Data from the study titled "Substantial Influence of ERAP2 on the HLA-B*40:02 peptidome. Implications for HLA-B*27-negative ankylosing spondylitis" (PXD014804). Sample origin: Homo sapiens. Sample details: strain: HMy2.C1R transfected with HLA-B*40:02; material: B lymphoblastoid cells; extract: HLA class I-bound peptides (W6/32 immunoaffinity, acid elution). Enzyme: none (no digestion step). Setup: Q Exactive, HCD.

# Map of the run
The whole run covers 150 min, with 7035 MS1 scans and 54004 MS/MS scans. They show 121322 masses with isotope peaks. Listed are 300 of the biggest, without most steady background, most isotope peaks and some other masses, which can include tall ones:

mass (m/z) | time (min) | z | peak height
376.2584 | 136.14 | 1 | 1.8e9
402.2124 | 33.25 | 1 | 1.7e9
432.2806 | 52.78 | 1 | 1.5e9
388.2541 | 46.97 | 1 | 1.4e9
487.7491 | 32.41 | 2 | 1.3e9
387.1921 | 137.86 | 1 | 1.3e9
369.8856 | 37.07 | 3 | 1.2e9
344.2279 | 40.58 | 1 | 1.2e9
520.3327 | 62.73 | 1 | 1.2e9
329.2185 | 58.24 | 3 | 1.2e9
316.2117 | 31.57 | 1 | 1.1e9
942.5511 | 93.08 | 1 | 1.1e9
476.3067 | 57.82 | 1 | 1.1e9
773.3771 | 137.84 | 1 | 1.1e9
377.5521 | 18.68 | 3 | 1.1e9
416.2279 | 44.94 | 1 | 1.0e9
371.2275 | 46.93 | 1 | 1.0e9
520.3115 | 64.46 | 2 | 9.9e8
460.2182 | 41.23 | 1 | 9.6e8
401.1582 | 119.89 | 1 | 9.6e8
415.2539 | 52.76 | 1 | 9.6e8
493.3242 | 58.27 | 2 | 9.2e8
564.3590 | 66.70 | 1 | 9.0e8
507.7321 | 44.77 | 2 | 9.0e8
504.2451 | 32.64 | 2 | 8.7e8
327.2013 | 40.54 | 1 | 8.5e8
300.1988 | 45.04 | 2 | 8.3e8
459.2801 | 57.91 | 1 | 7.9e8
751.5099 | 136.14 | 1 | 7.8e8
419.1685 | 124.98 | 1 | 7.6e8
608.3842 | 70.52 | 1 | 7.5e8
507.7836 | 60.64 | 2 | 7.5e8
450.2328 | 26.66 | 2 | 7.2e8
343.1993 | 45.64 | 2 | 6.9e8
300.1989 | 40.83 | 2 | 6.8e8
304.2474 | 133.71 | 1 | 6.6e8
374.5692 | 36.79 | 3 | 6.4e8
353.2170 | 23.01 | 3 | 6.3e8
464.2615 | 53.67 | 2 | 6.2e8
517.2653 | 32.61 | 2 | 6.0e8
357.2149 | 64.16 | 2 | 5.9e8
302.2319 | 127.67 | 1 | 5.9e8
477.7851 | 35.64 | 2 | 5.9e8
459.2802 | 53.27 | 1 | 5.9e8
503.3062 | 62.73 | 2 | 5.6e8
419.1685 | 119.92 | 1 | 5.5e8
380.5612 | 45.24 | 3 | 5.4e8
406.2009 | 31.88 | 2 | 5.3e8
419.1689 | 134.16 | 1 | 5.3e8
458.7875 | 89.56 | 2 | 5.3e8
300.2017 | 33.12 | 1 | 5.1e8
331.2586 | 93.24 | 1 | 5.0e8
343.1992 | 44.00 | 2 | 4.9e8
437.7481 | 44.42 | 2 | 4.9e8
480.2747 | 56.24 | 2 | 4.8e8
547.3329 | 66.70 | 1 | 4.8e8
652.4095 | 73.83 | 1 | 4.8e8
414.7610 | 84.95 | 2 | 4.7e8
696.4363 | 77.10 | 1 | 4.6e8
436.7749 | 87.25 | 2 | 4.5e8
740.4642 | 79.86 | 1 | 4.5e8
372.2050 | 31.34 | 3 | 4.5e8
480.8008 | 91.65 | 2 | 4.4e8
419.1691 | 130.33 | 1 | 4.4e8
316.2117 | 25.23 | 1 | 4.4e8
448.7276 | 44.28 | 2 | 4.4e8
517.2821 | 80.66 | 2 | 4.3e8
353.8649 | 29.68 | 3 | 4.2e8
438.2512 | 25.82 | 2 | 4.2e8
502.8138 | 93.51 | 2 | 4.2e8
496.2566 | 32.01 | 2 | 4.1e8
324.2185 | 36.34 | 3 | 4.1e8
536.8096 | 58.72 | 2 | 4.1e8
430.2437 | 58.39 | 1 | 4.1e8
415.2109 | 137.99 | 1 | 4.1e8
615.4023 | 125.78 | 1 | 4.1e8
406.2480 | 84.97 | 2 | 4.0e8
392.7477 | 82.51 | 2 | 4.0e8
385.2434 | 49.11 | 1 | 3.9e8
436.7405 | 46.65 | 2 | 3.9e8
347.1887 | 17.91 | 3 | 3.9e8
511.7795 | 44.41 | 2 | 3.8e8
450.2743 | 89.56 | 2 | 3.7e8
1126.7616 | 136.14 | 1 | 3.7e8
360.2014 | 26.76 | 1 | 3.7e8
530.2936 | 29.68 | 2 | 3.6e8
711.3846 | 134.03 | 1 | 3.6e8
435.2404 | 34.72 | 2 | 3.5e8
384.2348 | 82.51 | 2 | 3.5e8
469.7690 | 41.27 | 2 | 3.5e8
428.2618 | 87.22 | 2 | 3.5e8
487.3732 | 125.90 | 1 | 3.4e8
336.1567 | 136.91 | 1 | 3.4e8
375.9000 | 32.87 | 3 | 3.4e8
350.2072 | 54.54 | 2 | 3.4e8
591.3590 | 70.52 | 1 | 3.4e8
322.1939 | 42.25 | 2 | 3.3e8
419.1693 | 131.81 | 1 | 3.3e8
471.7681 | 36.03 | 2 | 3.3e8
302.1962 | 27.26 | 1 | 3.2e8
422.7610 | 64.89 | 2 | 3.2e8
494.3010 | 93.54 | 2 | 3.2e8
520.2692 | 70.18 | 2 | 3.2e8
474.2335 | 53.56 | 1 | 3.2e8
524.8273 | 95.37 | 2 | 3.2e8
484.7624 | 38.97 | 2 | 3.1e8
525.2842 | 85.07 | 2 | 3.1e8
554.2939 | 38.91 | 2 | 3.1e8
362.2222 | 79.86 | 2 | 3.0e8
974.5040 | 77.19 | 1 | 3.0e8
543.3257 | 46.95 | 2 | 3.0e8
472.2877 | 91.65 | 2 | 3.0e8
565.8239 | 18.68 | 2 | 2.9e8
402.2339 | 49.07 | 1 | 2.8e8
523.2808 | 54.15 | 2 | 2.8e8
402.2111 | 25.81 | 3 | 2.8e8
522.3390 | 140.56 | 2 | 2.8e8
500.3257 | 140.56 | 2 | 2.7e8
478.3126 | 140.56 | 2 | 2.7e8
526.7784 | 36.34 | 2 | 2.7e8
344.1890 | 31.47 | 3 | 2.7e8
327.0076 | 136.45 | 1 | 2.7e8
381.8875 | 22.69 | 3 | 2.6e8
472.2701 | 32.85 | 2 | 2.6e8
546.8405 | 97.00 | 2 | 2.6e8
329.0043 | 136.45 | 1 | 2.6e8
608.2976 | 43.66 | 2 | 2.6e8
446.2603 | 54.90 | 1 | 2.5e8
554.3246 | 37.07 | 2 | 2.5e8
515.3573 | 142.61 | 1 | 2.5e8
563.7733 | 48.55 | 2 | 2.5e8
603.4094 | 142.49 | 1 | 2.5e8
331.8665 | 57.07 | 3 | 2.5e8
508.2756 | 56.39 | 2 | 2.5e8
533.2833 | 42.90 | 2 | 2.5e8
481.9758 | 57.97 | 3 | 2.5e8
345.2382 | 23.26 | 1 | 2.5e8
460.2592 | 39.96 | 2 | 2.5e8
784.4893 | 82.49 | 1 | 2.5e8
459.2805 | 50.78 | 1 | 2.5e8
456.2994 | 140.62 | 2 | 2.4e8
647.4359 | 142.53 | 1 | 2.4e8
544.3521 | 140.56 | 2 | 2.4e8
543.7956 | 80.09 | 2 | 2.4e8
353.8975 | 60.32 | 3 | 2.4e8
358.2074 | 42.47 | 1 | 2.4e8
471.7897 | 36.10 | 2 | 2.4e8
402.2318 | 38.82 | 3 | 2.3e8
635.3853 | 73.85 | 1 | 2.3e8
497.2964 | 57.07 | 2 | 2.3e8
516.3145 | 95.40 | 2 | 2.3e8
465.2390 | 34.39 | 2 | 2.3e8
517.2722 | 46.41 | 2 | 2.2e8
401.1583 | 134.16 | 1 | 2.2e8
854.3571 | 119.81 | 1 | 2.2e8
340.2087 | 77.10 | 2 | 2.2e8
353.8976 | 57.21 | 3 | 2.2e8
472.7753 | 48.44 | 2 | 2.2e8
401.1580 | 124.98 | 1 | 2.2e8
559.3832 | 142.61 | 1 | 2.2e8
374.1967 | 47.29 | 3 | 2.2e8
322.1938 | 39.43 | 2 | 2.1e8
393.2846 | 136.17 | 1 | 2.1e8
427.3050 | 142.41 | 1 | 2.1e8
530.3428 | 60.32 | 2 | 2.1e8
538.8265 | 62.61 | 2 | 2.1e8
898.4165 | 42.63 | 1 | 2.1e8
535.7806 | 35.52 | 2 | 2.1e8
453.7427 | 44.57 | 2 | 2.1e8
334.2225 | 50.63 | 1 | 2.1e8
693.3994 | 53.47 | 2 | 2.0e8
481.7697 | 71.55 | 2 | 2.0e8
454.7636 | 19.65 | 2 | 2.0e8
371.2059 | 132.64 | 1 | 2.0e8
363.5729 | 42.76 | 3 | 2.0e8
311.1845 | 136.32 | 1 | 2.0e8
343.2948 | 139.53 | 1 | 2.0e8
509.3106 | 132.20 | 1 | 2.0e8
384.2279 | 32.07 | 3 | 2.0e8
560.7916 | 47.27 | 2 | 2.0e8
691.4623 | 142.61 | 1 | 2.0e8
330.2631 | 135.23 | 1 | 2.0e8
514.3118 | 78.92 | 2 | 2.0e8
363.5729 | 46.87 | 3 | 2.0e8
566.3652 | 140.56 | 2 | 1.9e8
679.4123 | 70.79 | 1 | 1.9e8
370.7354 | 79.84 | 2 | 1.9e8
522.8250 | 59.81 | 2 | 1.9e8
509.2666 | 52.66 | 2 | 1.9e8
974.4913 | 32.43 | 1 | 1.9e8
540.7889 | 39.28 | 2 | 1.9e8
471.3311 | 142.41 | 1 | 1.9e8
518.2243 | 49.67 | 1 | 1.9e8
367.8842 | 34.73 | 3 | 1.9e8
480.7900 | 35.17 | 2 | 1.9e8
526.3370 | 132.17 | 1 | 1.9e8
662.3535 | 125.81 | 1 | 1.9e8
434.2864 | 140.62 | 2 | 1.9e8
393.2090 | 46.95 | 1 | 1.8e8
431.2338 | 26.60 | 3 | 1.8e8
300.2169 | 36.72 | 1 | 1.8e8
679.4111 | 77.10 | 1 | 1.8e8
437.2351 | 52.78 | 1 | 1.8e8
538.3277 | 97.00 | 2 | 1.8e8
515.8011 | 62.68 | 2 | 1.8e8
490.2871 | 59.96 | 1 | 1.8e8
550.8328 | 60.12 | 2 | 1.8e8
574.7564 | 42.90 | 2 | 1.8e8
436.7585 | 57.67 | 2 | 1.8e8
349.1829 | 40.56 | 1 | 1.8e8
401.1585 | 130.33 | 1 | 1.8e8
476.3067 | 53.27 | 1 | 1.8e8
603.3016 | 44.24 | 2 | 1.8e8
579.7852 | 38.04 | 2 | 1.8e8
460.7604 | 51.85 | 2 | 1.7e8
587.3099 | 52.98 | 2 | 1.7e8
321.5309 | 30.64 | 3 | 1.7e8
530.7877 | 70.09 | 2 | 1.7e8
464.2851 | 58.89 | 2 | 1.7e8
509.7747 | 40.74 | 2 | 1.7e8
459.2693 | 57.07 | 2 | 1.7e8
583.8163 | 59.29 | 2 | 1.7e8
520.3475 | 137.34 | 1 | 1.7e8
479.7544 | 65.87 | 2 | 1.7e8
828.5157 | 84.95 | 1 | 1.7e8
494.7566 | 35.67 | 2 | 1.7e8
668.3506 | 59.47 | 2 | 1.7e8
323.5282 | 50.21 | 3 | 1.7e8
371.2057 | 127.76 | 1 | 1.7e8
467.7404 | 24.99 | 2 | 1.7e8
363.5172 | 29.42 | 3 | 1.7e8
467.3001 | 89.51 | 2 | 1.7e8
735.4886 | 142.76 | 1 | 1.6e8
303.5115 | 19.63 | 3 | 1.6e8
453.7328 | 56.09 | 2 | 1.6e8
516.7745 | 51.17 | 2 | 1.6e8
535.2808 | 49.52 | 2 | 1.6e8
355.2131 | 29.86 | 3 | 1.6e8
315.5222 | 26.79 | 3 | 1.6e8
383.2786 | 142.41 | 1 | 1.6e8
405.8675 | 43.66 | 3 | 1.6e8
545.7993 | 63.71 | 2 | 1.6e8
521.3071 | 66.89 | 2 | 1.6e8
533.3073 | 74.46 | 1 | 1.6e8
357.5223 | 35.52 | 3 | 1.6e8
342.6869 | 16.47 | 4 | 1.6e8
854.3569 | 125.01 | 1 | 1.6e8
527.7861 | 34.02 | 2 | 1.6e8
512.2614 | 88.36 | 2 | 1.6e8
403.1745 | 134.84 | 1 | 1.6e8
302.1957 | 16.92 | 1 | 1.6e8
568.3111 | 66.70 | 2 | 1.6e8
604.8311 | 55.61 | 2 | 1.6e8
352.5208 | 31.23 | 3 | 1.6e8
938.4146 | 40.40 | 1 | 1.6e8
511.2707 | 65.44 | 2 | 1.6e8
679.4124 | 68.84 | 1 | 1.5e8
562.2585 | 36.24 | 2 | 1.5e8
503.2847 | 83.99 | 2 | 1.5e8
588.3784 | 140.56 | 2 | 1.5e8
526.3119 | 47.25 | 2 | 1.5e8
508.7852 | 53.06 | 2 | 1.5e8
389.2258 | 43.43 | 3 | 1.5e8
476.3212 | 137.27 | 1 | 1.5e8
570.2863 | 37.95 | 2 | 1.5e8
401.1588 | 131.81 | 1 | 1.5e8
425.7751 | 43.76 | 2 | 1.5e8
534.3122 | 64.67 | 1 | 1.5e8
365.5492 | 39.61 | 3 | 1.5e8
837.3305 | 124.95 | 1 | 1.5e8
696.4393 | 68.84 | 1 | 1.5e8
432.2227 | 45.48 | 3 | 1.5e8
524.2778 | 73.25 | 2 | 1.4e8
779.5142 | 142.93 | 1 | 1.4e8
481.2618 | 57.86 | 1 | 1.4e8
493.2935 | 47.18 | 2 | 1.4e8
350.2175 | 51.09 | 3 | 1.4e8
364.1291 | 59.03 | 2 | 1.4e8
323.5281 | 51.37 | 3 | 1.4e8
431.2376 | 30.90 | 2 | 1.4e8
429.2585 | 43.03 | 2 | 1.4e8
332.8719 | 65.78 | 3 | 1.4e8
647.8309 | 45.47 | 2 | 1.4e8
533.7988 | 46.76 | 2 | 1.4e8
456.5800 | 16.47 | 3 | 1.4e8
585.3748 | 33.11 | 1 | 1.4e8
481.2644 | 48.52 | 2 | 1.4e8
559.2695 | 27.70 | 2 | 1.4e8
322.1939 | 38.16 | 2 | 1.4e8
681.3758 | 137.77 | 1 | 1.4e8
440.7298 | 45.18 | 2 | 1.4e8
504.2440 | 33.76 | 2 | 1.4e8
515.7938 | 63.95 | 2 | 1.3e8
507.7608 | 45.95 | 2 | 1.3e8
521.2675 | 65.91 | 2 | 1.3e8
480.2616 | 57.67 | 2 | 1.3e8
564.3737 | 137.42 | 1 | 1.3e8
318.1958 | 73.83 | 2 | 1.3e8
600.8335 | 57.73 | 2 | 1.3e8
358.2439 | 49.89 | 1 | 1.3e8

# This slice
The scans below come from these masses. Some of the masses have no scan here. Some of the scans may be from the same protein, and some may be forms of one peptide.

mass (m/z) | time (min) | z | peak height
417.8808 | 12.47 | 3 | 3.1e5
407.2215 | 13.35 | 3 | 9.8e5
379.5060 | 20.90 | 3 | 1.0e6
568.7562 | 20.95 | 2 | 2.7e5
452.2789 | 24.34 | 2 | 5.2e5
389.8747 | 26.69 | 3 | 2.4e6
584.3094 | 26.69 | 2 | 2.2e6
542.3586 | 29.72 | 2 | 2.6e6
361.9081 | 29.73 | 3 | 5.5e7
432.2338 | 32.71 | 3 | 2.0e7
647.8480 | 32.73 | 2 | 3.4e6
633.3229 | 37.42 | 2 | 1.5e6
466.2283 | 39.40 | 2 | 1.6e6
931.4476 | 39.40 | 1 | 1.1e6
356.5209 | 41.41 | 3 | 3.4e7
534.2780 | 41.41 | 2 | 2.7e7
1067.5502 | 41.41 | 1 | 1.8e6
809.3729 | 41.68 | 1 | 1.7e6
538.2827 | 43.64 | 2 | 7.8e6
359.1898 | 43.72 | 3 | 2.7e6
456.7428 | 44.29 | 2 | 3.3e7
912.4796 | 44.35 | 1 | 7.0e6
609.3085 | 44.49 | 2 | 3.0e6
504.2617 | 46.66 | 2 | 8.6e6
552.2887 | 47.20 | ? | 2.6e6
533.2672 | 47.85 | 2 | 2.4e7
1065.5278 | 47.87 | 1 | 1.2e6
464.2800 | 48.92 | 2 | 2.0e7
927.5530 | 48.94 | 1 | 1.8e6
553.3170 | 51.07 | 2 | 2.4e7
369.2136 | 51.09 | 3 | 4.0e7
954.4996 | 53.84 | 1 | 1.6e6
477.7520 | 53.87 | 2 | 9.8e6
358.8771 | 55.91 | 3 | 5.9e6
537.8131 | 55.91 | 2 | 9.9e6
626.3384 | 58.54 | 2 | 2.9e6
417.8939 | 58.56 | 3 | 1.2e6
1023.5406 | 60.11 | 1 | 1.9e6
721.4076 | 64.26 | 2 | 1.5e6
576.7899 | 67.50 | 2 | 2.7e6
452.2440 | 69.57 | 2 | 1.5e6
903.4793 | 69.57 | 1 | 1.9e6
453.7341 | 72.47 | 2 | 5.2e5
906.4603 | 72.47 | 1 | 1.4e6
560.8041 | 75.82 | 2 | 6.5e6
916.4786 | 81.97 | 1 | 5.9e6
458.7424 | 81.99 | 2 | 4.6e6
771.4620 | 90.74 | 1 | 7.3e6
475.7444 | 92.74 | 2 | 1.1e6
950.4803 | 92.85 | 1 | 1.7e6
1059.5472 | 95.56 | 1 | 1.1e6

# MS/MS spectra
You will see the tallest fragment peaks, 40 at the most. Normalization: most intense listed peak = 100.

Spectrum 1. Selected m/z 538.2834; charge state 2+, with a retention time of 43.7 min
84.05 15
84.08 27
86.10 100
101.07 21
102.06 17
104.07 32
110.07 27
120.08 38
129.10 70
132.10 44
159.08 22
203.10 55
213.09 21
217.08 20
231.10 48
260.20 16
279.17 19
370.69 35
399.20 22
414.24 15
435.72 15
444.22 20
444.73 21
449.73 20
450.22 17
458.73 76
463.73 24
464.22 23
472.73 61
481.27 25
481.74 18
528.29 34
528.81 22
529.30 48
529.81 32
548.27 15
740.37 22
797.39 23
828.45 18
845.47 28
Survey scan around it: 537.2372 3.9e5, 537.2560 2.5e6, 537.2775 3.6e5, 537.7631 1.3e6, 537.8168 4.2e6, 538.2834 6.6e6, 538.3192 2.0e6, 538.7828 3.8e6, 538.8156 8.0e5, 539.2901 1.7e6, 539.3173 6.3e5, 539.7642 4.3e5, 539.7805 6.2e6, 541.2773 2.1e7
Putative peptide: REKNPDGFL
Match confidence: 85%
Lower-ranked matches: anything else, 15%
Ion assignments: y1 132.10, y2 279.17, y5 548.27, b4 528.29, b6 740.37, b6^2 370.69, b7 797.39, b7^2 399.20, b8^2 472.73, b8-H2O^2 463.73, b8-NH3^2 464.22, imm(E-H2O) 84.05, imm(K-NH3) 84.08, imm(L/I) 86.10, imm(E) 102.06, imm(F) 120.08

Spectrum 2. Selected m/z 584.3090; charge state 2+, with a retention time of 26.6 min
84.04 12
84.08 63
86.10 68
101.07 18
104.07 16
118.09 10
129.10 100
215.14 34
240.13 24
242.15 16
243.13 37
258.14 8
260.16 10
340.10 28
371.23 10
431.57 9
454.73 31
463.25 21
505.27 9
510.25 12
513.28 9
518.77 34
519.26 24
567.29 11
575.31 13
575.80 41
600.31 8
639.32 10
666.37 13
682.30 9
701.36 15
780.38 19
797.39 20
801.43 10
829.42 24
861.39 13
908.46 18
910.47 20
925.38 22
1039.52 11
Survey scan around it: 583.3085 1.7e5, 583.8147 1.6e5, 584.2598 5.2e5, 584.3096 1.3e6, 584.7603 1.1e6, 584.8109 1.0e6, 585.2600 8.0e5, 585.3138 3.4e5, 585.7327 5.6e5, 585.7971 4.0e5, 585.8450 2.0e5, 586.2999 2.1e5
Putative peptide: KEISAHNQQL
Match confidence: 99%
Source protein: Histone-lysine N-methyltransferase, H3 lysine-79 specific (DOT1L, Q8TEK3)
Ion assignments: y2 260.16, y5 639.32, y7 797.39, y8 910.47, y9 1039.52, b2 258.14, b3 371.23, b6 666.37, b8 908.46, b8^2 454.73, b9^2 518.77, y2-H2O 242.15, y2-NH3 243.13, b2-H2O 240.13, b9-NH3^2 510.25, p-H2O^2 575.31, p-NH3^2 575.80, imm(E-H2O) 84.04, imm(K-NH3) 84.08, imm(L/I) 86.10, imm(Q) 101.07

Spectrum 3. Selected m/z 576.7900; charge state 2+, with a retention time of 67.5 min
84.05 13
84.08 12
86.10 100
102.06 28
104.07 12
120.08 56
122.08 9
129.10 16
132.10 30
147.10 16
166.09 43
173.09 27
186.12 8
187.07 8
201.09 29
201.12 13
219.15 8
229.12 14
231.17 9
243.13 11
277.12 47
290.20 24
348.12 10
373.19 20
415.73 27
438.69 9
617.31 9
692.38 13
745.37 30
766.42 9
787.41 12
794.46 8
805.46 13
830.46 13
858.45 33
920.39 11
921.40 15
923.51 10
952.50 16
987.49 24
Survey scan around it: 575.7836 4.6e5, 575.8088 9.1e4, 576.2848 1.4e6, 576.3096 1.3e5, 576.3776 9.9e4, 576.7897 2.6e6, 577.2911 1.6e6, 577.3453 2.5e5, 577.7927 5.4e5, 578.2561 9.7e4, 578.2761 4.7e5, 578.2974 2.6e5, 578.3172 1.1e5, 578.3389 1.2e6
Putative peptide: AEM(ox)IRQIEF
Match confidence: 99%
Source protein: LisH domain-containing protein ARMC9 (ARMC9, Q7Z3E5)
Ion assignments: y1 166.09, y5 692.38, y6 805.46, y7 952.50, b2 201.09, b3 348.12, b5 617.31, b6 745.37, b6^2 373.19, b7 858.45, b8 987.49, y2-H2O 277.12, a2 173.09, a7 830.46, internal IE 243.13, imm(E-H2O) 84.05, imm(L/I) 86.10, imm(E) 102.06, imm(F) 120.08

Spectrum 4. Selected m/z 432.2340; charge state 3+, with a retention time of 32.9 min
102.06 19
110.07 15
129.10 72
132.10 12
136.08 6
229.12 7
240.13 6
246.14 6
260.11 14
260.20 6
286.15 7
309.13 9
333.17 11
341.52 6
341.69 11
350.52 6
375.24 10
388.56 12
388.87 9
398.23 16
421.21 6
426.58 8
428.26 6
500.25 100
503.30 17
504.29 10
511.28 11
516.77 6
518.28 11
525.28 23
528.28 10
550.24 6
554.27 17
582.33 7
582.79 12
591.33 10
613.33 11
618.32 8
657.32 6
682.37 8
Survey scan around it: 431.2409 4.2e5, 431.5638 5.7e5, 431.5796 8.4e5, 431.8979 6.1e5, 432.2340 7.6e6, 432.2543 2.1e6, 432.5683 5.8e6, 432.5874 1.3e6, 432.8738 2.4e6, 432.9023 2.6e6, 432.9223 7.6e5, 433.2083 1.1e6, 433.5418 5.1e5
Putative peptide: REVDLKNGHNL
Match confidence: 99%
Source protein: Histone-lysine N-methyltransferase, H3 lysine-79 specific (DOT1L, Q8TEK3)
Ion assignments: y1 132.10, y2 246.14, y5 554.27, y6 682.37, y6^2 341.69, y7^2 398.23, b2 286.15, b4 500.25, b5 613.33, b9^2 525.28, y2-NH3 229.12, y6-NH3^2 333.17, b9-NH3^2 516.77, internal NGH 309.13, imm(E) 102.06, imm(H) 110.07

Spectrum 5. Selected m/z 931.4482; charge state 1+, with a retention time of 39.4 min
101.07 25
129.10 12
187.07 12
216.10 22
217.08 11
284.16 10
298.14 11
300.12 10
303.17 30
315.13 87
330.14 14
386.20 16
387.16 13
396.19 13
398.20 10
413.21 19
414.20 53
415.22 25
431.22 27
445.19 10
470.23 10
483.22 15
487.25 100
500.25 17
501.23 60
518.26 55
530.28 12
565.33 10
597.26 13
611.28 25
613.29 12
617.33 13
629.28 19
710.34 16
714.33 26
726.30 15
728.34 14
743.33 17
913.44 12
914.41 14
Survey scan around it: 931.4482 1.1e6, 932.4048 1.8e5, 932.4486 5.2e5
Putative peptide: GEQVSQNGL
Match confidence: 99%
Source protein: Spectrin beta chain, non-erythrocytic 1 (SPTBN1, Q01082)
Ion assignments: y3 303.17, y4 431.22, y5 518.26, y6 617.33, b2 187.07, b3 315.13, b4 414.20, b5 501.23, b7 743.33, y4-H2O 413.21, y5-H2O 500.25, b4-H2O 396.19, b5-H2O 483.22, b6-H2O 611.28, b7-NH3 726.30, a4 386.20, p-H2O 913.44, internal SQ 216.10, internal SQN 330.14, internal SQNG 387.16, imm(Q) 101.07

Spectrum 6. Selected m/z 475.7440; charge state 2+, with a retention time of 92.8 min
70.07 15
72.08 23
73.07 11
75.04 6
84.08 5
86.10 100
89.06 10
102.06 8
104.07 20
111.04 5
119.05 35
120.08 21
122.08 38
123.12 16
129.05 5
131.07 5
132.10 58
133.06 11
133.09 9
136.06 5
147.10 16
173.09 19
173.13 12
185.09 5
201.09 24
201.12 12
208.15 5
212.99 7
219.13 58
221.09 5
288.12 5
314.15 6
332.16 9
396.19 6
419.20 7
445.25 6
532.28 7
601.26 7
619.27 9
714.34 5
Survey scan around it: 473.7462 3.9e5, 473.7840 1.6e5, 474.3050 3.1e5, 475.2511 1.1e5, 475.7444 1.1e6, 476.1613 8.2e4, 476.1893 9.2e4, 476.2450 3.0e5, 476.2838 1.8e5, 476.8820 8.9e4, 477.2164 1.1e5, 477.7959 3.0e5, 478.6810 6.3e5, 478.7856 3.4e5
Putative peptide: AESPSFLSL
Match confidence: 99%
Source protein: Cytoplasmic protein NCK2 (NCK2, O43639)
Ion assignments: y1 132.10, y2 219.13, b2 201.09, b3 288.12, b6 619.27, y2-H2O 201.12, b6-H2O 601.26, b7-H2O 714.34, a2 173.09, internal SP 185.09, internal PSF-H2O 314.15, internal PSF 332.16, internal SPSF 419.20, internal PSFL 445.25, internal PSFLS 532.28, imm(P) 70.07, imm(L/I) 86.10, imm(E) 102.06, imm(F) 120.08

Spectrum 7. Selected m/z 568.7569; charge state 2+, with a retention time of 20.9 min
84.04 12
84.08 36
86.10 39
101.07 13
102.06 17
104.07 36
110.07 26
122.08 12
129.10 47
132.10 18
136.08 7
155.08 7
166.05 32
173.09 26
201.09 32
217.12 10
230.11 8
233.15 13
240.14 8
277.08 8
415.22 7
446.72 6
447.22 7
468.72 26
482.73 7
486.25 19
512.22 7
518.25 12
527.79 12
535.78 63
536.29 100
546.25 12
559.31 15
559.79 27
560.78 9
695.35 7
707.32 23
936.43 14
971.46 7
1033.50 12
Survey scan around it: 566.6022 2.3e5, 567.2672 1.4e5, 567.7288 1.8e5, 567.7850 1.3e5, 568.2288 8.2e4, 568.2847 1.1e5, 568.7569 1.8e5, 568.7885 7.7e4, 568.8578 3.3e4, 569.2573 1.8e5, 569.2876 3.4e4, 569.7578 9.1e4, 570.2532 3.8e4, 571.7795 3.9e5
Putative peptide: AETQHKFEM(ox)
Match confidence: 98%
Source protein: Bromodomain-containing protein 8 (BRD8, Q9H0E9)
Ion assignments: y1 166.05, y5 707.32, y7 936.43, y7^2 468.72, b2 201.09, b6 695.35, b8 971.46, y2-H2O 277.08, a2 173.09, imm(E-H2O) 84.04, imm(K-NH3) 84.08, imm(Q) 101.07, imm(E) 102.06, imm(H) 110.07

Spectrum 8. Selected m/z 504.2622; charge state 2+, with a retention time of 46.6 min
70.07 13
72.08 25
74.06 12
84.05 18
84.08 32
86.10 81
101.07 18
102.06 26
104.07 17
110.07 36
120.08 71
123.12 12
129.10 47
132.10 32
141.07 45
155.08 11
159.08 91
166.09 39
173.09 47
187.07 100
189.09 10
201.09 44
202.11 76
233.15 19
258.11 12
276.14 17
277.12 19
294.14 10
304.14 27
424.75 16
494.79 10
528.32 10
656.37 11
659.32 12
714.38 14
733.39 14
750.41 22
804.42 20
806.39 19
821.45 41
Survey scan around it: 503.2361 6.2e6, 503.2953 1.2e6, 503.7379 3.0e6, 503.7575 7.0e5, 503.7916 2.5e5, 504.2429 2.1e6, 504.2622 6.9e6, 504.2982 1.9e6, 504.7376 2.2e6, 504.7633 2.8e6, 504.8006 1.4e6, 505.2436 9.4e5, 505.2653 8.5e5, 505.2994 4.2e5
Putative peptide: GEASKLQQF
Match confidence: 99%
Source protein: Spectrin beta chain, non-erythrocytic 1 (SPTBN1, Q01082)
Ion assignments: y1 166.09, y2 294.14, y6 750.41, y7 821.45, b2 187.07, b3 258.11, b7 714.38, y2-H2O 276.14, y2-NH3 277.12, y6-NH3 733.39, y7-NH3 804.42, a2 159.08, internal EA-CO 173.09, internal EA 201.09, imm(E-H2O) 84.05, imm(K-NH3) 84.08, imm(L/I) 86.10, imm(Q) 101.07, imm(E) 102.06, imm(F) 120.08

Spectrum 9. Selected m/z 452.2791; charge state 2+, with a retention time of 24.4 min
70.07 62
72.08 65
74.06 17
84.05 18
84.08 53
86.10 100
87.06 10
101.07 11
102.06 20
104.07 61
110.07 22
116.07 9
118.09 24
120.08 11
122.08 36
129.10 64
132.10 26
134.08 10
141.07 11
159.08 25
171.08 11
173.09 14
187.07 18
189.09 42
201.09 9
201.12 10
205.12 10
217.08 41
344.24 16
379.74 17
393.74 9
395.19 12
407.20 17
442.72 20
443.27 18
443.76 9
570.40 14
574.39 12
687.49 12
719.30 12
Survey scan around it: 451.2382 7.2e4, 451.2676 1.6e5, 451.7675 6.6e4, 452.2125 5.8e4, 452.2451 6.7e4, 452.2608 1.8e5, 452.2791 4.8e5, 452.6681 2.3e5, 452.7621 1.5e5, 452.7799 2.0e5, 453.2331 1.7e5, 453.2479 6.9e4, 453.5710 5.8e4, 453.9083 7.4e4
Putative peptide: SEIKKTVV
Match confidence: 90%
Source protein: Zinc finger CCCH domain-containing protein 11A (ZC3H11A, O75152) (or a close relative)
Ion assignments: y1 118.09, y5 574.39, y6^2 344.24, b2 217.08, b7^2 393.74, a2 189.09, imm(V) 72.08, imm(T) 74.06, imm(E-H2O) 84.05, imm(K-NH3) 84.08, imm(L/I) 86.10, imm(E) 102.06

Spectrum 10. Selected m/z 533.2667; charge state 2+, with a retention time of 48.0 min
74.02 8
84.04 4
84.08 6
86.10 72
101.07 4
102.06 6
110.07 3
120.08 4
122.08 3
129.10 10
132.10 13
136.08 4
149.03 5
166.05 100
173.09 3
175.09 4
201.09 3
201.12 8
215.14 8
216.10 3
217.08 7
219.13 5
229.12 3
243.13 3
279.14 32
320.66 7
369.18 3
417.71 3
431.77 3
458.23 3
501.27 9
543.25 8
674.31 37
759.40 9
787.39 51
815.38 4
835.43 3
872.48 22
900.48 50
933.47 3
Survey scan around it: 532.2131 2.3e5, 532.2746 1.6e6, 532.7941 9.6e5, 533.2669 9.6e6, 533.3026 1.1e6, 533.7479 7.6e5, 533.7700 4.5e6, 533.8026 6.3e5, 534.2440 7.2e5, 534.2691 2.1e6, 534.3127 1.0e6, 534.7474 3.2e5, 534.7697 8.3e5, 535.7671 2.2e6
Putative peptide: RETASELLM(ox)
Match confidence: 99%
Source protein: Spectrin beta chain, non-erythrocytic 1 (SPTBN1, Q01082)
Ion assignments: y1 166.05, y2 279.14, b4 458.23, b6 674.31, b7 787.39, b8 900.48, y2-CH4SO 215.14, a7 759.40, a8 872.48, p-CH4SO^2 501.27, internal TA 173.09, internal SE 217.08, internal EL 243.13, imm(E-H2O) 84.04, imm(L/I) 86.10, imm(E) 102.06

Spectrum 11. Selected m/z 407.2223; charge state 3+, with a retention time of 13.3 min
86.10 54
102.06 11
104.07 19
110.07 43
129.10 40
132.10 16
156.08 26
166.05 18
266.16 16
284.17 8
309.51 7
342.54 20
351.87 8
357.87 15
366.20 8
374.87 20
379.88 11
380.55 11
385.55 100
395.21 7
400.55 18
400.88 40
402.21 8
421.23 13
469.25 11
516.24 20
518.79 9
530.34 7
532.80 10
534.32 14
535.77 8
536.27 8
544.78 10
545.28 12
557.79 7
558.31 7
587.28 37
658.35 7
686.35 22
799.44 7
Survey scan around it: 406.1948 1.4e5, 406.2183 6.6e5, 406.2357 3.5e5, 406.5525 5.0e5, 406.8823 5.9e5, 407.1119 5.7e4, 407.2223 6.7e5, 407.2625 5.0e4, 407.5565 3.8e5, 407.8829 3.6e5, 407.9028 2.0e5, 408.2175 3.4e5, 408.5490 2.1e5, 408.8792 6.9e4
Putative peptide: RETEAVIHKH
Match confidence: 99%
Source protein: Dynein axonemal assembly factor 5 (DNAAF5, Q86Y56)
Ion assignments: y1 156.08, y2 284.17, y3 421.23, y4 534.32, b4 516.24, b5 587.28, b6 686.35, b7 799.44, b9^2 532.80, y2-H2O 266.16, a6 658.35, imm(L/I) 86.10, imm(E) 102.06, imm(H) 110.07

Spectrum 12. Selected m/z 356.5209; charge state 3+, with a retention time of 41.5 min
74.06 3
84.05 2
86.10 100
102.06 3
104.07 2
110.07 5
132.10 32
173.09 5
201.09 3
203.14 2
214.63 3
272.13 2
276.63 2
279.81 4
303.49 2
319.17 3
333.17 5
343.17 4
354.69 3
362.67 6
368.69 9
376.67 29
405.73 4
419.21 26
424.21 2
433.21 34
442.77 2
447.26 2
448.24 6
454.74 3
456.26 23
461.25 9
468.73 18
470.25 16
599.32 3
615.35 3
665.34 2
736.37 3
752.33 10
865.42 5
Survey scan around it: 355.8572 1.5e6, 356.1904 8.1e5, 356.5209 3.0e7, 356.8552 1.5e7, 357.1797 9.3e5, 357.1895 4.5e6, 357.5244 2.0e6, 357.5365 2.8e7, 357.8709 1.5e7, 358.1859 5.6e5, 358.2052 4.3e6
Putative peptide: AEHERELAL
Match confidence: 99%
Source protein: Spectrin beta chain, non-erythrocytic 1 (SPTBN1, Q01082) (or a close relative)
Ion assignments: y1 132.10, y2 203.14, b2 201.09, b6 752.33, b6^2 376.67, b7 865.42, b7^2 433.21, b8^2 468.73, b7-H2O^2 424.21, a2 173.09, imm(E-H2O) 84.05, imm(L/I) 86.10, imm(E) 102.06, imm(H) 110.07

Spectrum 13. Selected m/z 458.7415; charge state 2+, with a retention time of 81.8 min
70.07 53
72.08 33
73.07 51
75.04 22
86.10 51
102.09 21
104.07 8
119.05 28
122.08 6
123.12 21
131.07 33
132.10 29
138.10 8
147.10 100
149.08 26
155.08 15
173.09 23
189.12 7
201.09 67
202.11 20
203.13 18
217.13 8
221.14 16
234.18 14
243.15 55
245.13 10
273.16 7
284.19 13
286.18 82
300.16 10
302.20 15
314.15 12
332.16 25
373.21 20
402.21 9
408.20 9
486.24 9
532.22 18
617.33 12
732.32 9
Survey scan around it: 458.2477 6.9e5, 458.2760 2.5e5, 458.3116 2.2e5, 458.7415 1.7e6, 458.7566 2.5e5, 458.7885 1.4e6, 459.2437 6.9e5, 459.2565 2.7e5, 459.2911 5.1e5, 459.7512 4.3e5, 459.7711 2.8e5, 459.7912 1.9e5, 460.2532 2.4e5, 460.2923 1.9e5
Putative peptide: AEVPFSPGL
Match confidence: 99%
Source protein: Nuclear pore membrane glycoprotein 210 (NUP210, Q8TEM1)
Ion assignments: y1 132.10, y2 189.12, y3 286.18, y4 373.21, y6 617.33, b2 201.09, b3 300.16, a2 173.09, internal PFS-H2O 314.15, internal PFS 332.16, internal PFSPG 486.24, imm(P) 70.07, imm(V) 72.08, imm(L/I) 86.10

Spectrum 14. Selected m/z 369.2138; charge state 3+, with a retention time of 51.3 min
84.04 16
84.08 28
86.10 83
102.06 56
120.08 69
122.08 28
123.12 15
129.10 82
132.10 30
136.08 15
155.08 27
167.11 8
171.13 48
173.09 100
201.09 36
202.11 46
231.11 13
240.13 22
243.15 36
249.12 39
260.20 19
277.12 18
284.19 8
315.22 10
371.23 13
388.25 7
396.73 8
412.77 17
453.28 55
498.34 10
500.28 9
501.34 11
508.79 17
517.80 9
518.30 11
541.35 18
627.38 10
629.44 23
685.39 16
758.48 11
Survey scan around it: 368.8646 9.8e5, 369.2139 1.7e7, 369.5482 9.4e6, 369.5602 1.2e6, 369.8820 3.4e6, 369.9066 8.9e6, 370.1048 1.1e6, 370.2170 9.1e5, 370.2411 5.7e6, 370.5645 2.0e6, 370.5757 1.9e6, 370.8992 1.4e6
Putative peptide: AEFEKIQKL
Match confidence: 99%
Source protein: Protein mono-ADP-ribosyltransferase PARP16 (PARP16, Q8N5Y8)
Ion assignments: y1 132.10, y2 260.20, y3 388.25, y4 501.34, y5 629.44, y5^2 315.22, y6 758.48, y7^2 453.28, y8^2 517.80, b2 201.09, y3-NH3 371.23, y8-H2O^2 508.79, a2 173.09, internal EF-CO 249.12, internal EF 277.12, internal KIQK 498.34, internal FEKI 518.30, imm(E-H2O) 84.04, imm(K-NH3) 84.08, imm(L/I) 86.10, imm(E) 102.06, imm(F) 120.08

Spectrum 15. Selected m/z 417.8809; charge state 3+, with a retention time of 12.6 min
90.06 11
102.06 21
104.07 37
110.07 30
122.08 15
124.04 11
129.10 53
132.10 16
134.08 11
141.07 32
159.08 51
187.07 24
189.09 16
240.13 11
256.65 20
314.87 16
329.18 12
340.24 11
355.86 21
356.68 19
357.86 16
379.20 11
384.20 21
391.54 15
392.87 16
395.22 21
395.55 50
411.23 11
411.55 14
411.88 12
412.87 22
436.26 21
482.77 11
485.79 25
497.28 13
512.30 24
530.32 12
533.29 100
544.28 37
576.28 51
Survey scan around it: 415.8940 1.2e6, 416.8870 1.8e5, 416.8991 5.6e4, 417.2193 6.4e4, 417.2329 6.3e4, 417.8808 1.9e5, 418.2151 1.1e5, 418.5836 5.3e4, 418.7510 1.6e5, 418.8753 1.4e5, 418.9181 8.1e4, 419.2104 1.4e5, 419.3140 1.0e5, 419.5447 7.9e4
Putative peptide: GEYRPHHRVT
Match confidence: 60%
Lower-ranked matches: anything else, 40%
Source protein: Band 4.1-like protein 2 (EPB41L2, O43491), if the peptide is right
Ion assignments: y4 512.30, y4^2 256.65, y8^2 533.29, y8^3 355.86, b2 187.07, y1-H2O 102.06, a2 159.08, p-H2O^3 411.88, imm(H) 110.07

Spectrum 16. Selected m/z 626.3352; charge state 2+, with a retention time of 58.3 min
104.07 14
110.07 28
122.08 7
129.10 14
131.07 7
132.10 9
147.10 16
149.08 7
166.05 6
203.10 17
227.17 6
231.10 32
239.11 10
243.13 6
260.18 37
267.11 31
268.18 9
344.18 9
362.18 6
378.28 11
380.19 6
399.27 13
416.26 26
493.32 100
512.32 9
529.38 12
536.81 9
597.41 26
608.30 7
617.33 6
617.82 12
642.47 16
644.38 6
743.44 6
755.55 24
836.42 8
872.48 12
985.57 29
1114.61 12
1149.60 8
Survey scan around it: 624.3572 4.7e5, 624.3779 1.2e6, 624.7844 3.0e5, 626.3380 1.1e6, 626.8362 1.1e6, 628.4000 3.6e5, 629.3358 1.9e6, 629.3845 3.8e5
Putative peptide: HEIEVIDQRL
Match confidence: 90%
Source protein: YEATS domain-containing protein 2 (YEATS2, Q9ULM3)
Ion assignments: y1 132.10, y3 416.26, y5 644.38, y6 743.44, y7 872.48, y8 985.57, y9 1114.61, b2 267.11, b3 380.19, b5 608.30, b7 836.42, b3-H2O 362.18, a2 239.11, p-H2O^2 617.33, p-NH3^2 617.82, imm(H) 110.07

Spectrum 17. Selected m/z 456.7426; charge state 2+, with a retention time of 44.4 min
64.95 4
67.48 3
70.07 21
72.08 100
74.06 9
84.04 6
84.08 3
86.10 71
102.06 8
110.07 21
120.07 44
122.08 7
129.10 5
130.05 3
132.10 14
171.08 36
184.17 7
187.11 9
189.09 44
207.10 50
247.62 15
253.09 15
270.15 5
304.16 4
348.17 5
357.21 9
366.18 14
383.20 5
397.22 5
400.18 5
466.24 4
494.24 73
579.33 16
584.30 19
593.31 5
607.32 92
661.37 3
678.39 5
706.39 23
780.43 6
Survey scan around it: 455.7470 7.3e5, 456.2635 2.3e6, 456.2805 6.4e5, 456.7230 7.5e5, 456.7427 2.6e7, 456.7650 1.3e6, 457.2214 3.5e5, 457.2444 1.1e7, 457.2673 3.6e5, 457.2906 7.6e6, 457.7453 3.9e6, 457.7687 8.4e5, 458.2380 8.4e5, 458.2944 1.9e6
Putative peptide: HDIQIVST
Match confidence: 99%
Source protein: Nuclear pore membrane glycoprotein 210 (NUP210, Q8TEM1)
Ion assignments: y1 120.07, y2 207.10, b2 253.09, b3 366.18, b4 494.24, b4^2 247.62, b5 607.32, b5^2 304.16, b6 706.39, b7^2 397.22, y1-H2O 102.06, y2-H2O 189.09, b3-H2O 348.17, a4 466.24, a5 579.33, a6 678.39, internal VS 187.11, imm(V) 72.08, imm(T) 74.06, imm(Q-NH3) 84.04, imm(L/I) 86.10, imm(H) 110.07

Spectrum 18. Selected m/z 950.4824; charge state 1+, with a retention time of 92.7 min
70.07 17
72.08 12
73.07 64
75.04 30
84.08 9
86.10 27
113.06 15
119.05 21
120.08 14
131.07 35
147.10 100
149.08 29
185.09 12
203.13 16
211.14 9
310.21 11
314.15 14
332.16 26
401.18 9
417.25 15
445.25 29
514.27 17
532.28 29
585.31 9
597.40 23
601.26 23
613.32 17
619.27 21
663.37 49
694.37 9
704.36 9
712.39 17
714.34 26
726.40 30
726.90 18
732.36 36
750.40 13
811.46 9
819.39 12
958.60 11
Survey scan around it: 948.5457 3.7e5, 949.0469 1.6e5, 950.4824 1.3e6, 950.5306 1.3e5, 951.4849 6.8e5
Putative peptide: AESPSFLSL
Match confidence: 99%
Source protein: Cytoplasmic protein NCK2 (NCK2, O43639)
Ion assignments: y6 663.37, y7 750.40, b6 619.27, b7 732.36, b8 819.39, b6-H2O 601.26, b7-H2O 714.34, a7 704.36, internal PSF-H2O 314.15, internal PSF 332.16, internal PSFL 445.25, internal PSFLS 532.28, imm(P) 70.07, imm(L/I) 86.10, imm(F) 120.08

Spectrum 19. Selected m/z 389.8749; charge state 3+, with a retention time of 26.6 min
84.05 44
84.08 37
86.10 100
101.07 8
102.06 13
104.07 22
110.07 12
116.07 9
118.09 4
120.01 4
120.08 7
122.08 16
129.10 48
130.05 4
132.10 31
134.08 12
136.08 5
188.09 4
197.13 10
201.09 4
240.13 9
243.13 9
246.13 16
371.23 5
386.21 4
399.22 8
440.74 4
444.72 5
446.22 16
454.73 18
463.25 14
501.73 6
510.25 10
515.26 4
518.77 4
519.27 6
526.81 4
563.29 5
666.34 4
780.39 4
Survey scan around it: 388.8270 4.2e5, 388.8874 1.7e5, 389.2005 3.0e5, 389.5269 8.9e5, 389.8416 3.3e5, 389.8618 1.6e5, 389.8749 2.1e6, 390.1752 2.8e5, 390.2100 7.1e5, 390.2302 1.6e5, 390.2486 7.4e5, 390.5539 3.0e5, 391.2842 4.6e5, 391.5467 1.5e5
Same neutral mass as scan 2, at another charge and at about the same time. The peaks in common include that scan's b3, b8^2 and b9^2.
Putative peptide: KEISAHNQQL
Match confidence: 99%
Source protein: Histone-lysine N-methyltransferase, H3 lysine-79 specific (DOT1L, Q8TEK3)
Ion assignments: y1 132.10, b3 371.23, b6 666.34, b7 780.39, b8^2 454.73, b9^2 518.77, y2-NH3 243.13, b2-H2O 240.13, b8-NH3^2 446.22, b9-NH3^2 510.25, imm(E-H2O) 84.05, imm(K-NH3) 84.08, imm(L/I) 86.10, imm(Q) 101.07, imm(E) 102.06, imm(H) 110.07

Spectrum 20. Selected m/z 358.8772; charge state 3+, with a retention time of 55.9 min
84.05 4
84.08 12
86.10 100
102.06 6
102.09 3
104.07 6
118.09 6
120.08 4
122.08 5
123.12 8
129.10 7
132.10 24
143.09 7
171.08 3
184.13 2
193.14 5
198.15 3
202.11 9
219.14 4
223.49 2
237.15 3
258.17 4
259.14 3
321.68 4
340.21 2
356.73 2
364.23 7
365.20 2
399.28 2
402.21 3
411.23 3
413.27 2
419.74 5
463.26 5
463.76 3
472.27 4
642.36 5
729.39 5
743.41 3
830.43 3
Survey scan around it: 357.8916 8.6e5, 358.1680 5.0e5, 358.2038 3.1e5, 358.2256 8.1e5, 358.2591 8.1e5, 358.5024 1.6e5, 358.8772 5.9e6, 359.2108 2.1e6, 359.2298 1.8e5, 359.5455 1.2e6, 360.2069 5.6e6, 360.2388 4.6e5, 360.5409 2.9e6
Putative peptide: KDRIEITSL
Match confidence: 90%
Source protein: Nucleoporin Nup43 (NUP43, Q8NFH3)
Ion assignments: y1 132.10, y2 219.14, b5 642.36, b5^2 321.68, b8^2 472.27, b7-H2O^2 419.74, b8-H2O^2 463.26, b8-NH3^2 463.76, imm(E-H2O) 84.05, imm(K-NH3) 84.08, imm(L/I) 86.10, imm(E) 102.06

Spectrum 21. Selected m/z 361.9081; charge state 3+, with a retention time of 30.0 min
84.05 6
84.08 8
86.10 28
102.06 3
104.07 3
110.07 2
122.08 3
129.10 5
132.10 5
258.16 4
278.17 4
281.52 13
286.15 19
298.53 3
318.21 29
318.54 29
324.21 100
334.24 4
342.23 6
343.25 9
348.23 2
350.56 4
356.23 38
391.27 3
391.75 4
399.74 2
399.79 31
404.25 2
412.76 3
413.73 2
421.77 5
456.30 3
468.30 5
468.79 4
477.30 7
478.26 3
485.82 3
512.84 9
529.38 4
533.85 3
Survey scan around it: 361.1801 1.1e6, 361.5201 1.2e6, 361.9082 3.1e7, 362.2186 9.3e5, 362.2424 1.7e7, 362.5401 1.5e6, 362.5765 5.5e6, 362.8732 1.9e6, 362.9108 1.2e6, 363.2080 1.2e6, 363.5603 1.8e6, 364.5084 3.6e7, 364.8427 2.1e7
Putative peptide: RELRIRKL
Match confidence: 98%
Source protein: Large ribosomal subunit protein uL5 (RPL11, P62913)
Ion assignments: y1 132.10, y4 529.38, y5^2 343.25, y6^2 399.79, b2 286.15, b4^2 278.17, b6^2 412.76, y6-NH3^2 391.27, b6-NH3^2 404.25, b7-NH3^2 468.30, a2 258.16, p-NH3^3 356.23, imm(E-H2O) 84.05, imm(K-NH3) 84.08, imm(L/I) 86.10, imm(E) 102.06

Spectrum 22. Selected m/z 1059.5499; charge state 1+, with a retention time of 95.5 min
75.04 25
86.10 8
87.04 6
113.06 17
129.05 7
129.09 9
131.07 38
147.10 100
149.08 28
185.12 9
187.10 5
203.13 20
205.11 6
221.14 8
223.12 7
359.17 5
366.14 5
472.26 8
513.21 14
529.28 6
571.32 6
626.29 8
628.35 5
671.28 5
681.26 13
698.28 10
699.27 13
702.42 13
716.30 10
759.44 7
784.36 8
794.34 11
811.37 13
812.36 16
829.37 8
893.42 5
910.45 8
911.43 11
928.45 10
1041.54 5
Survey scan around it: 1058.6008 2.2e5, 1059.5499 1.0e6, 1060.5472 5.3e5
Putative peptide: GENGPGGFIVL
Match confidence: 99%
Source protein: StAR-related lipid transfer protein 3 (STARD3, Q14849)
Ion assignments: y7 702.42, y8 759.44, b8 716.30, b9 829.37, b10 928.45, b8-H2O 698.28, b8-NH3 699.27, b9-H2O 811.37, b9-NH3 812.36, b10-H2O 910.45, b10-NH3 911.43, p-H2O 1041.54, internal PGGF 359.17, internal PGGFI 472.26, internal PGGFIV 571.32, imm(L/I) 86.10

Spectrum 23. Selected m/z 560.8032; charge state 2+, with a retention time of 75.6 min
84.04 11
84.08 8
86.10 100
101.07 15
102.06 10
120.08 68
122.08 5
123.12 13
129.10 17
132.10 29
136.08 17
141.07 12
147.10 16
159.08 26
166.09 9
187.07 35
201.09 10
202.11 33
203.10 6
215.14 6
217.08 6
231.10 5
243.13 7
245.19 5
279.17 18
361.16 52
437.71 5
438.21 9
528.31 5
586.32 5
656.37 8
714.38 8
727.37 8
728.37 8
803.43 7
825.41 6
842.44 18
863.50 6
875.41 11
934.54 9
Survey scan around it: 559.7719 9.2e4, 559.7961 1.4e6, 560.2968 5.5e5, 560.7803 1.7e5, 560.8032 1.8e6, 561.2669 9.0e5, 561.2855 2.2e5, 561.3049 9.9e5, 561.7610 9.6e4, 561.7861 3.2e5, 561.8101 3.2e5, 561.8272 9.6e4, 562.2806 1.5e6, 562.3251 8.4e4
Against scan 8, this peptide measures about 113.08 Da heavier. Recurring here: scan 8's b2 and b7. Moved by the same mass: that scan's y1 to 279.17 (y2 here), y6 to 863.50 (y7 here), y7 to 934.54 (y8 here).
Putative peptide: GEASKLQQFL
Match confidence: 99%
Source protein: Spectrin beta chain, non-erythrocytic 1 (SPTBN1, Q01082)
Ion assignments: y1 132.10, y2 279.17, y7 863.50, y8 934.54, b2 187.07, b6 586.32, b7 714.38, b8 842.44, b8-NH3 825.41, a2 159.08, internal EA 201.09, imm(E-H2O) 84.04, imm(K-NH3) 84.08, imm(L/I) 86.10, imm(Q) 101.07, imm(E) 102.06, imm(F) 120.08

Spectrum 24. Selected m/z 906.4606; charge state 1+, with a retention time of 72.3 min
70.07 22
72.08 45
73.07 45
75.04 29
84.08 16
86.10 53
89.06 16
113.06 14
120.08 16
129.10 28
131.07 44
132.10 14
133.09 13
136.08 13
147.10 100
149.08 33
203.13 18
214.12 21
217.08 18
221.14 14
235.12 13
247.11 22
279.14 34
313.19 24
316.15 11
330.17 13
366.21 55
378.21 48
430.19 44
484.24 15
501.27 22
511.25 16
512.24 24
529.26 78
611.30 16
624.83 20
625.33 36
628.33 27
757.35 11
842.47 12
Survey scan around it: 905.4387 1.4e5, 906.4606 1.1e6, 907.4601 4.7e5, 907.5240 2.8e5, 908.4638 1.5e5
Putative peptide: TDVNVVM(ox)L
Match confidence: 99%
Source protein: Nuclear envelope integral membrane protein 1 (NEMP1, O14524)
Ion assignments: y1 132.10, y2 279.14, y3 378.21, b2 217.08, b3 316.15, b4 430.19, b5 529.26, b6 628.33, b5-H2O 511.25, b5-NH3 512.24, b6-NH3 611.30, b7-H2O 757.35, a5 501.27, p-CH4SO 842.47, internal VNV 313.19, imm(V) 72.08, imm(L/I) 86.10

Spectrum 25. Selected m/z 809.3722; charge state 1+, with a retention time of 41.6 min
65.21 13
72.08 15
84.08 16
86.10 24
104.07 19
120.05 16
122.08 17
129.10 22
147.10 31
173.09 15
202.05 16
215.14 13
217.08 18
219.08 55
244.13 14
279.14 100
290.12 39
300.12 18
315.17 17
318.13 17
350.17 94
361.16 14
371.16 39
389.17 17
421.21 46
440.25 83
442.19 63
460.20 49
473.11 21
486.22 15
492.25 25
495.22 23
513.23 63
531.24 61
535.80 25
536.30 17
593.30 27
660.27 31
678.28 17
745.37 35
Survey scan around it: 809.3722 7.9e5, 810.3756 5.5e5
Putative peptide: SETAAAM(ox)L
Match confidence: 99%
Source protein: Importin-5 (IPO5, O00410)
Ion assignments: y2 279.14, y3 350.17, y4 421.21, y5 492.25, y6 593.30, b2 217.08, b3 318.13, b4 389.17, b5 460.20, b6 531.24, b7 678.28, y2-CH4SO 215.14, b4-H2O 371.16, b5-H2O 442.19, b6-H2O 513.23, b7-H2O 660.27, p-CH4SO 745.37, internal TA 173.09, internal AM(ox) 219.08, internal TAA 244.13, internal AAM(ox) 290.12, internal TAAA 315.17, internal AAAM(ox) 361.16, imm(L/I) 86.10

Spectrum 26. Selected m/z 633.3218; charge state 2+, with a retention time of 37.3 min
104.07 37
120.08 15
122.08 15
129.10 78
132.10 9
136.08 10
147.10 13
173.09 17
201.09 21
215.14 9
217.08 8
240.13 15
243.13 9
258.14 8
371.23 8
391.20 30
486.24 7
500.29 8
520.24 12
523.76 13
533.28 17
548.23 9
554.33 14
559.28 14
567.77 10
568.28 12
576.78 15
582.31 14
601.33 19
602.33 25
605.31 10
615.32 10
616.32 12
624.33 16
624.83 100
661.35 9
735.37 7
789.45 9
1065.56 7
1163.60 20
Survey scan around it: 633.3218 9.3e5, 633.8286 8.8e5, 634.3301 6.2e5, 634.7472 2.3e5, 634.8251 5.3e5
Putative peptide: AEFEKSAKENL
Match confidence: 90%
Source protein: HMG box transcription factor BBX (BBX, Q8WY36)
Ion assignments: y1 132.10, y6 661.35, y7 789.45, y9 1065.56, y9^2 533.28, b2 201.09, b10^2 567.77, a2 173.09, imm(F) 120.08

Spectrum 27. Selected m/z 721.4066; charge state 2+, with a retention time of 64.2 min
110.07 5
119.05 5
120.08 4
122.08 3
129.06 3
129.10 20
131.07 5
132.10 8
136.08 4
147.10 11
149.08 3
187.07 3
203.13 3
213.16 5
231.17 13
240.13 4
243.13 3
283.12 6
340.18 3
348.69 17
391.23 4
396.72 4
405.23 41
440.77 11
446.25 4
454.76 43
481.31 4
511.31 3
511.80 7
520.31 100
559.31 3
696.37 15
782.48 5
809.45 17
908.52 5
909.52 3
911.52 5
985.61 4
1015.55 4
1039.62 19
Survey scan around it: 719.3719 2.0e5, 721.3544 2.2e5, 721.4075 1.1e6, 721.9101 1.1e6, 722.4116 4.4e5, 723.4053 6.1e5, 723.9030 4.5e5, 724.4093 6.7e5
Putative peptide: not identified

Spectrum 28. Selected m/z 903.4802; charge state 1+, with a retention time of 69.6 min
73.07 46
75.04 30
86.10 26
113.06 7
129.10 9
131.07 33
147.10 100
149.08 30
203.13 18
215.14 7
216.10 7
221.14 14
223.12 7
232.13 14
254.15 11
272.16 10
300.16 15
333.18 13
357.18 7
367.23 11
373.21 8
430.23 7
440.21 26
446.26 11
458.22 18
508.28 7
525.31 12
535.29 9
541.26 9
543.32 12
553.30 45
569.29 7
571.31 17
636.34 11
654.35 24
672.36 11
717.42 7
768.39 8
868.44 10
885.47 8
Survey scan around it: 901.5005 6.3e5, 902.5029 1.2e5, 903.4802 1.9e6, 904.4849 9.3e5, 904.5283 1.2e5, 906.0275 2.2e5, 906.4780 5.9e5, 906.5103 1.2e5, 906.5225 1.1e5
Putative peptide: GELGTLTNV
Match confidence: 99%
Source protein: Deoxyribose-phosphate aldolase (DERA, Q9Y315)
Ion assignments: y2 232.13, y3 333.18, y4 446.26, y7 717.42, b3 300.16, b4 357.18, b5 458.22, b6 571.31, b7 672.36, b5-H2O 440.21, b6-H2O 553.30, b7-H2O 654.35, b8-H2O 768.39, a3 272.16, a5 430.23, p-H2O 885.47, internal GTLT 373.21, imm(L/I) 86.10

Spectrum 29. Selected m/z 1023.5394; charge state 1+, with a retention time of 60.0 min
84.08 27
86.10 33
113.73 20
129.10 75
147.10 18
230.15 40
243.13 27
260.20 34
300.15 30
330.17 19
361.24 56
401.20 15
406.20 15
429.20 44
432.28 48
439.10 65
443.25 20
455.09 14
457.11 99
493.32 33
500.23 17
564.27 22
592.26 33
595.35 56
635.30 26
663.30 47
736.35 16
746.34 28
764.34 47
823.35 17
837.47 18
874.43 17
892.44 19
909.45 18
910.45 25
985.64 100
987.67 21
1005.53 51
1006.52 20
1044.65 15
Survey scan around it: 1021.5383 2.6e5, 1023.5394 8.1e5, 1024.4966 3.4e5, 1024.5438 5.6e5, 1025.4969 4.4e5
Putative peptide: GELEYATKI
Match confidence: 99%
Source protein: PITH domain-containing protein 1 (PITHD1, Q9GZP4)
Ion assignments: y2 260.20, y3 361.24, y4 432.28, y5 595.35, y7 837.47, b3 300.15, b4 429.20, b5 592.26, b6 663.30, b7 764.34, b8 892.44, b7-H2O 746.34, b8-H2O 874.43, a4 401.20, a5 564.27, a6 635.30, a7 736.35, p-H2O 1005.53, p-NH3 1006.52, internal TK 230.15, internal EL 243.13, internal LEY 406.20, imm(K-NH3) 84.08, imm(L/I) 86.10

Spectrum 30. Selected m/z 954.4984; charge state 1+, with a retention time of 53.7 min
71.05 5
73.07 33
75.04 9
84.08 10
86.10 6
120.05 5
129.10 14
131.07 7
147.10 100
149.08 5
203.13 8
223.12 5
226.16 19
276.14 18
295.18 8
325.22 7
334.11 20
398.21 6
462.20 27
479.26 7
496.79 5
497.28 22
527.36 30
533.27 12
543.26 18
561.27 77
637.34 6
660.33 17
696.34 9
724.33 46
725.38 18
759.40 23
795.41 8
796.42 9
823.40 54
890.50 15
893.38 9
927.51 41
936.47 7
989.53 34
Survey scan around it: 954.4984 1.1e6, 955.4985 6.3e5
Putative peptide: GEM(ox)KVYVI
Match confidence: 99%
Source protein: Nuclear pore membrane glycoprotein 210 (NUP210, Q8TEM1)
Ion assignments: b3 334.11, b4 462.20, b5 561.27, b6 724.33, b7 823.40, b4-CH4SO 398.21, b5-H2O 543.26, b6-CH4SO 660.33, b7-CH4SO 759.40, a5 533.27, a6 696.34, a7 795.41, p-CH4SO 890.50, imm(K-NH3) 84.08, imm(L/I) 86.10

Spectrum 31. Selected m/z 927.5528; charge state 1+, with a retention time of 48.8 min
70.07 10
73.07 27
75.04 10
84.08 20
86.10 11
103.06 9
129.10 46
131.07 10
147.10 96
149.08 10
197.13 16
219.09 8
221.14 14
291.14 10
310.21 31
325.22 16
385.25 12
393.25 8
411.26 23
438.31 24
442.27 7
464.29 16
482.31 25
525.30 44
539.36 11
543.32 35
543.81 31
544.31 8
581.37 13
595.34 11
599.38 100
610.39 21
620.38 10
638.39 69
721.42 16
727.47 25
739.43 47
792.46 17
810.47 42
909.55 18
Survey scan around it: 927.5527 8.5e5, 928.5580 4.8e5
Putative peptide: AEKPVLTAV
Match confidence: 99%
Source protein: Zinc finger CCCH domain-containing protein 11A (ZC3H11A, O75152) (or a close relative)
Ion assignments: y6 599.38, y7 727.47, b5 525.30, b6 638.39, b7 739.43, b8 810.47, y4-H2O 385.25, y6-H2O 581.37, b6-H2O 620.38, b7-H2O 721.42, b8-H2O 792.46, a6 610.39, internal PV 197.13, internal PVL 310.21, internal KPV 325.22, internal PVLT 411.26, internal KPVL 438.31, imm(P) 70.07, imm(K-NH3) 84.08, imm(L/I) 86.10

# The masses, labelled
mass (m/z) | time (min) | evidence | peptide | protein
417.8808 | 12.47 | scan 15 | GEYRPHHRVT (uncertain) | EPB41L2, if the peptide is right
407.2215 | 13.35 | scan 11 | RETEAVIHKH | DNAAF5
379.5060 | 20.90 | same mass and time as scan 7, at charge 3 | AETQHKFEM(ox) | BRD8
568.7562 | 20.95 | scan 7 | AETQHKFEM(ox) | BRD8
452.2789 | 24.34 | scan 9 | SEIKKTVV | ZC3H11A (or a close relative)
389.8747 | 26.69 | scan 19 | KEISAHNQQL | DOT1L
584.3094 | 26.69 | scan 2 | KEISAHNQQL | DOT1L
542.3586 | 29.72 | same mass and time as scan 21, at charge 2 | RELRIRKL | RPL11
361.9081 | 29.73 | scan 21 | RELRIRKL | RPL11
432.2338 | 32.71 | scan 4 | REVDLKNGHNL | DOT1L
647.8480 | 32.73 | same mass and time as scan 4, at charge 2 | REVDLKNGHNL | DOT1L
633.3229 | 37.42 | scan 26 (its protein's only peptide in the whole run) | AEFEKSAKENL | BBX (rests on one peptide)
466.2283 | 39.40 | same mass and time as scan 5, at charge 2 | GEQVSQNGL | SPTBN1
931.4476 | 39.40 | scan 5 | GEQVSQNGL | SPTBN1
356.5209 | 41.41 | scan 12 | AEHERELAL | SPTBN1 (or a close relative)
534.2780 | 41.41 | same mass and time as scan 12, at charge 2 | AEHERELAL | SPTBN1 (or a close relative)
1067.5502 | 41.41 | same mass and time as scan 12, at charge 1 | AEHERELAL | SPTBN1 (or a close relative)
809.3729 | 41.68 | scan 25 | SETAAAM(ox)L | IPO5
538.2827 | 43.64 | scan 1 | REKNPDGFL | -
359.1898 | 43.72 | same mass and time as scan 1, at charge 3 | REKNPDGFL | -
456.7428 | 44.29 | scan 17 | HDIQIVST | NUP210
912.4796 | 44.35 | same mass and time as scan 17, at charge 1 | HDIQIVST | NUP210
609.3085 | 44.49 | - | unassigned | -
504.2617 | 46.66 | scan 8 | GEASKLQQF | SPTBN1
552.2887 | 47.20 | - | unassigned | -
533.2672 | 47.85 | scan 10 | RETASELLM(ox) | SPTBN1
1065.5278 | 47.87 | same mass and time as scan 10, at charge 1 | RETASELLM(ox) | SPTBN1
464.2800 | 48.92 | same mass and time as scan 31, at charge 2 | AEKPVLTAV | ZC3H11A (or a close relative)
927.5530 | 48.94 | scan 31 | AEKPVLTAV | ZC3H11A (or a close relative)
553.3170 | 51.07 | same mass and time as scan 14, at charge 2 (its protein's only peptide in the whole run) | AEFEKIQKL | PARP16 (rests on one peptide)
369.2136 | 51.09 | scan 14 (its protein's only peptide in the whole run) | AEFEKIQKL | PARP16 (rests on one peptide)
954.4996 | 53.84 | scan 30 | GEM(ox)KVYVI | NUP210
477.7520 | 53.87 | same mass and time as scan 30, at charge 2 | GEM(ox)KVYVI | NUP210
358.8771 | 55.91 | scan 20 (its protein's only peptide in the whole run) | KDRIEITSL | NUP43 (rests on one peptide)
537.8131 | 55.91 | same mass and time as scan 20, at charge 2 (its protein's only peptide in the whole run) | KDRIEITSL | NUP43 (rests on one peptide)
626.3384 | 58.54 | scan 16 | HEIEVIDQRL | YEATS2
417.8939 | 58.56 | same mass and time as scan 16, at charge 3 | HEIEVIDQRL | YEATS2
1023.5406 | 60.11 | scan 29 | GELEYATKI | PITHD1
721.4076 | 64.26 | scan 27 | unassigned | -
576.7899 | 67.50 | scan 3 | AEM(ox)IRQIEF | ARMC9
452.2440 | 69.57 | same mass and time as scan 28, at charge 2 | GELGTLTNV | DERA
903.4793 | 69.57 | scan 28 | GELGTLTNV | DERA
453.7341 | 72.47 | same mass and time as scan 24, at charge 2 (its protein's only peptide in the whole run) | TDVNVVM(ox)L | NEMP1 (rests on one peptide)
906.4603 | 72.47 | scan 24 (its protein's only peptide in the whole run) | TDVNVVM(ox)L | NEMP1 (rests on one peptide)
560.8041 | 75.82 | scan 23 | GEASKLQQFL | SPTBN1
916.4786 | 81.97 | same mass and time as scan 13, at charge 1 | AEVPFSPGL | NUP210
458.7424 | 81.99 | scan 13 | AEVPFSPGL | NUP210
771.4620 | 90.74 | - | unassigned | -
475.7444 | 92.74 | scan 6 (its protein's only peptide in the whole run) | AESPSFLSL | NCK2 (rests on one peptide)
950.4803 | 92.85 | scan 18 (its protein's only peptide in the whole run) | AESPSFLSL | NCK2 (rests on one peptide)
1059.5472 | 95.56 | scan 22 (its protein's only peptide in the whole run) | GENGPGGFIVL | STARD3 (rests on one peptide)

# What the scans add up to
- Scans 2, 4 and 19: 2 peptides of Histone-lysine N-methyltransferase, H3 lysine-79 specific (DOT1L, Q8TEK3). These scans cover residues 569-578 and 1416-1426 of its 1537 residues.
- Scans 5, 8, 10, 12 and 23: 5 peptides of Spectrin beta chain, non-erythrocytic 1 (SPTBN1, Q01082). These scans cover residues 402-410, 1059-1068, 1261-1269 and 2124-2132 of its 2364 residues. 1 of the peptides could also come from a close relative.
- Scans 9 and 31: 2 peptides of Zinc finger CCCH domain-containing protein 11A (ZC3H11A, O75152). These scans cover residues 438-445 and 593-601 of its 810 residues. Each could also come from a close relative.
- Scans 13, 17 and 30: 3 peptides of Nuclear pore membrane glycoprotein 210 (NUP210, Q8TEM1). These scans cover residues 117-124, 526-533 and 1683-1691 of its 1887 residues.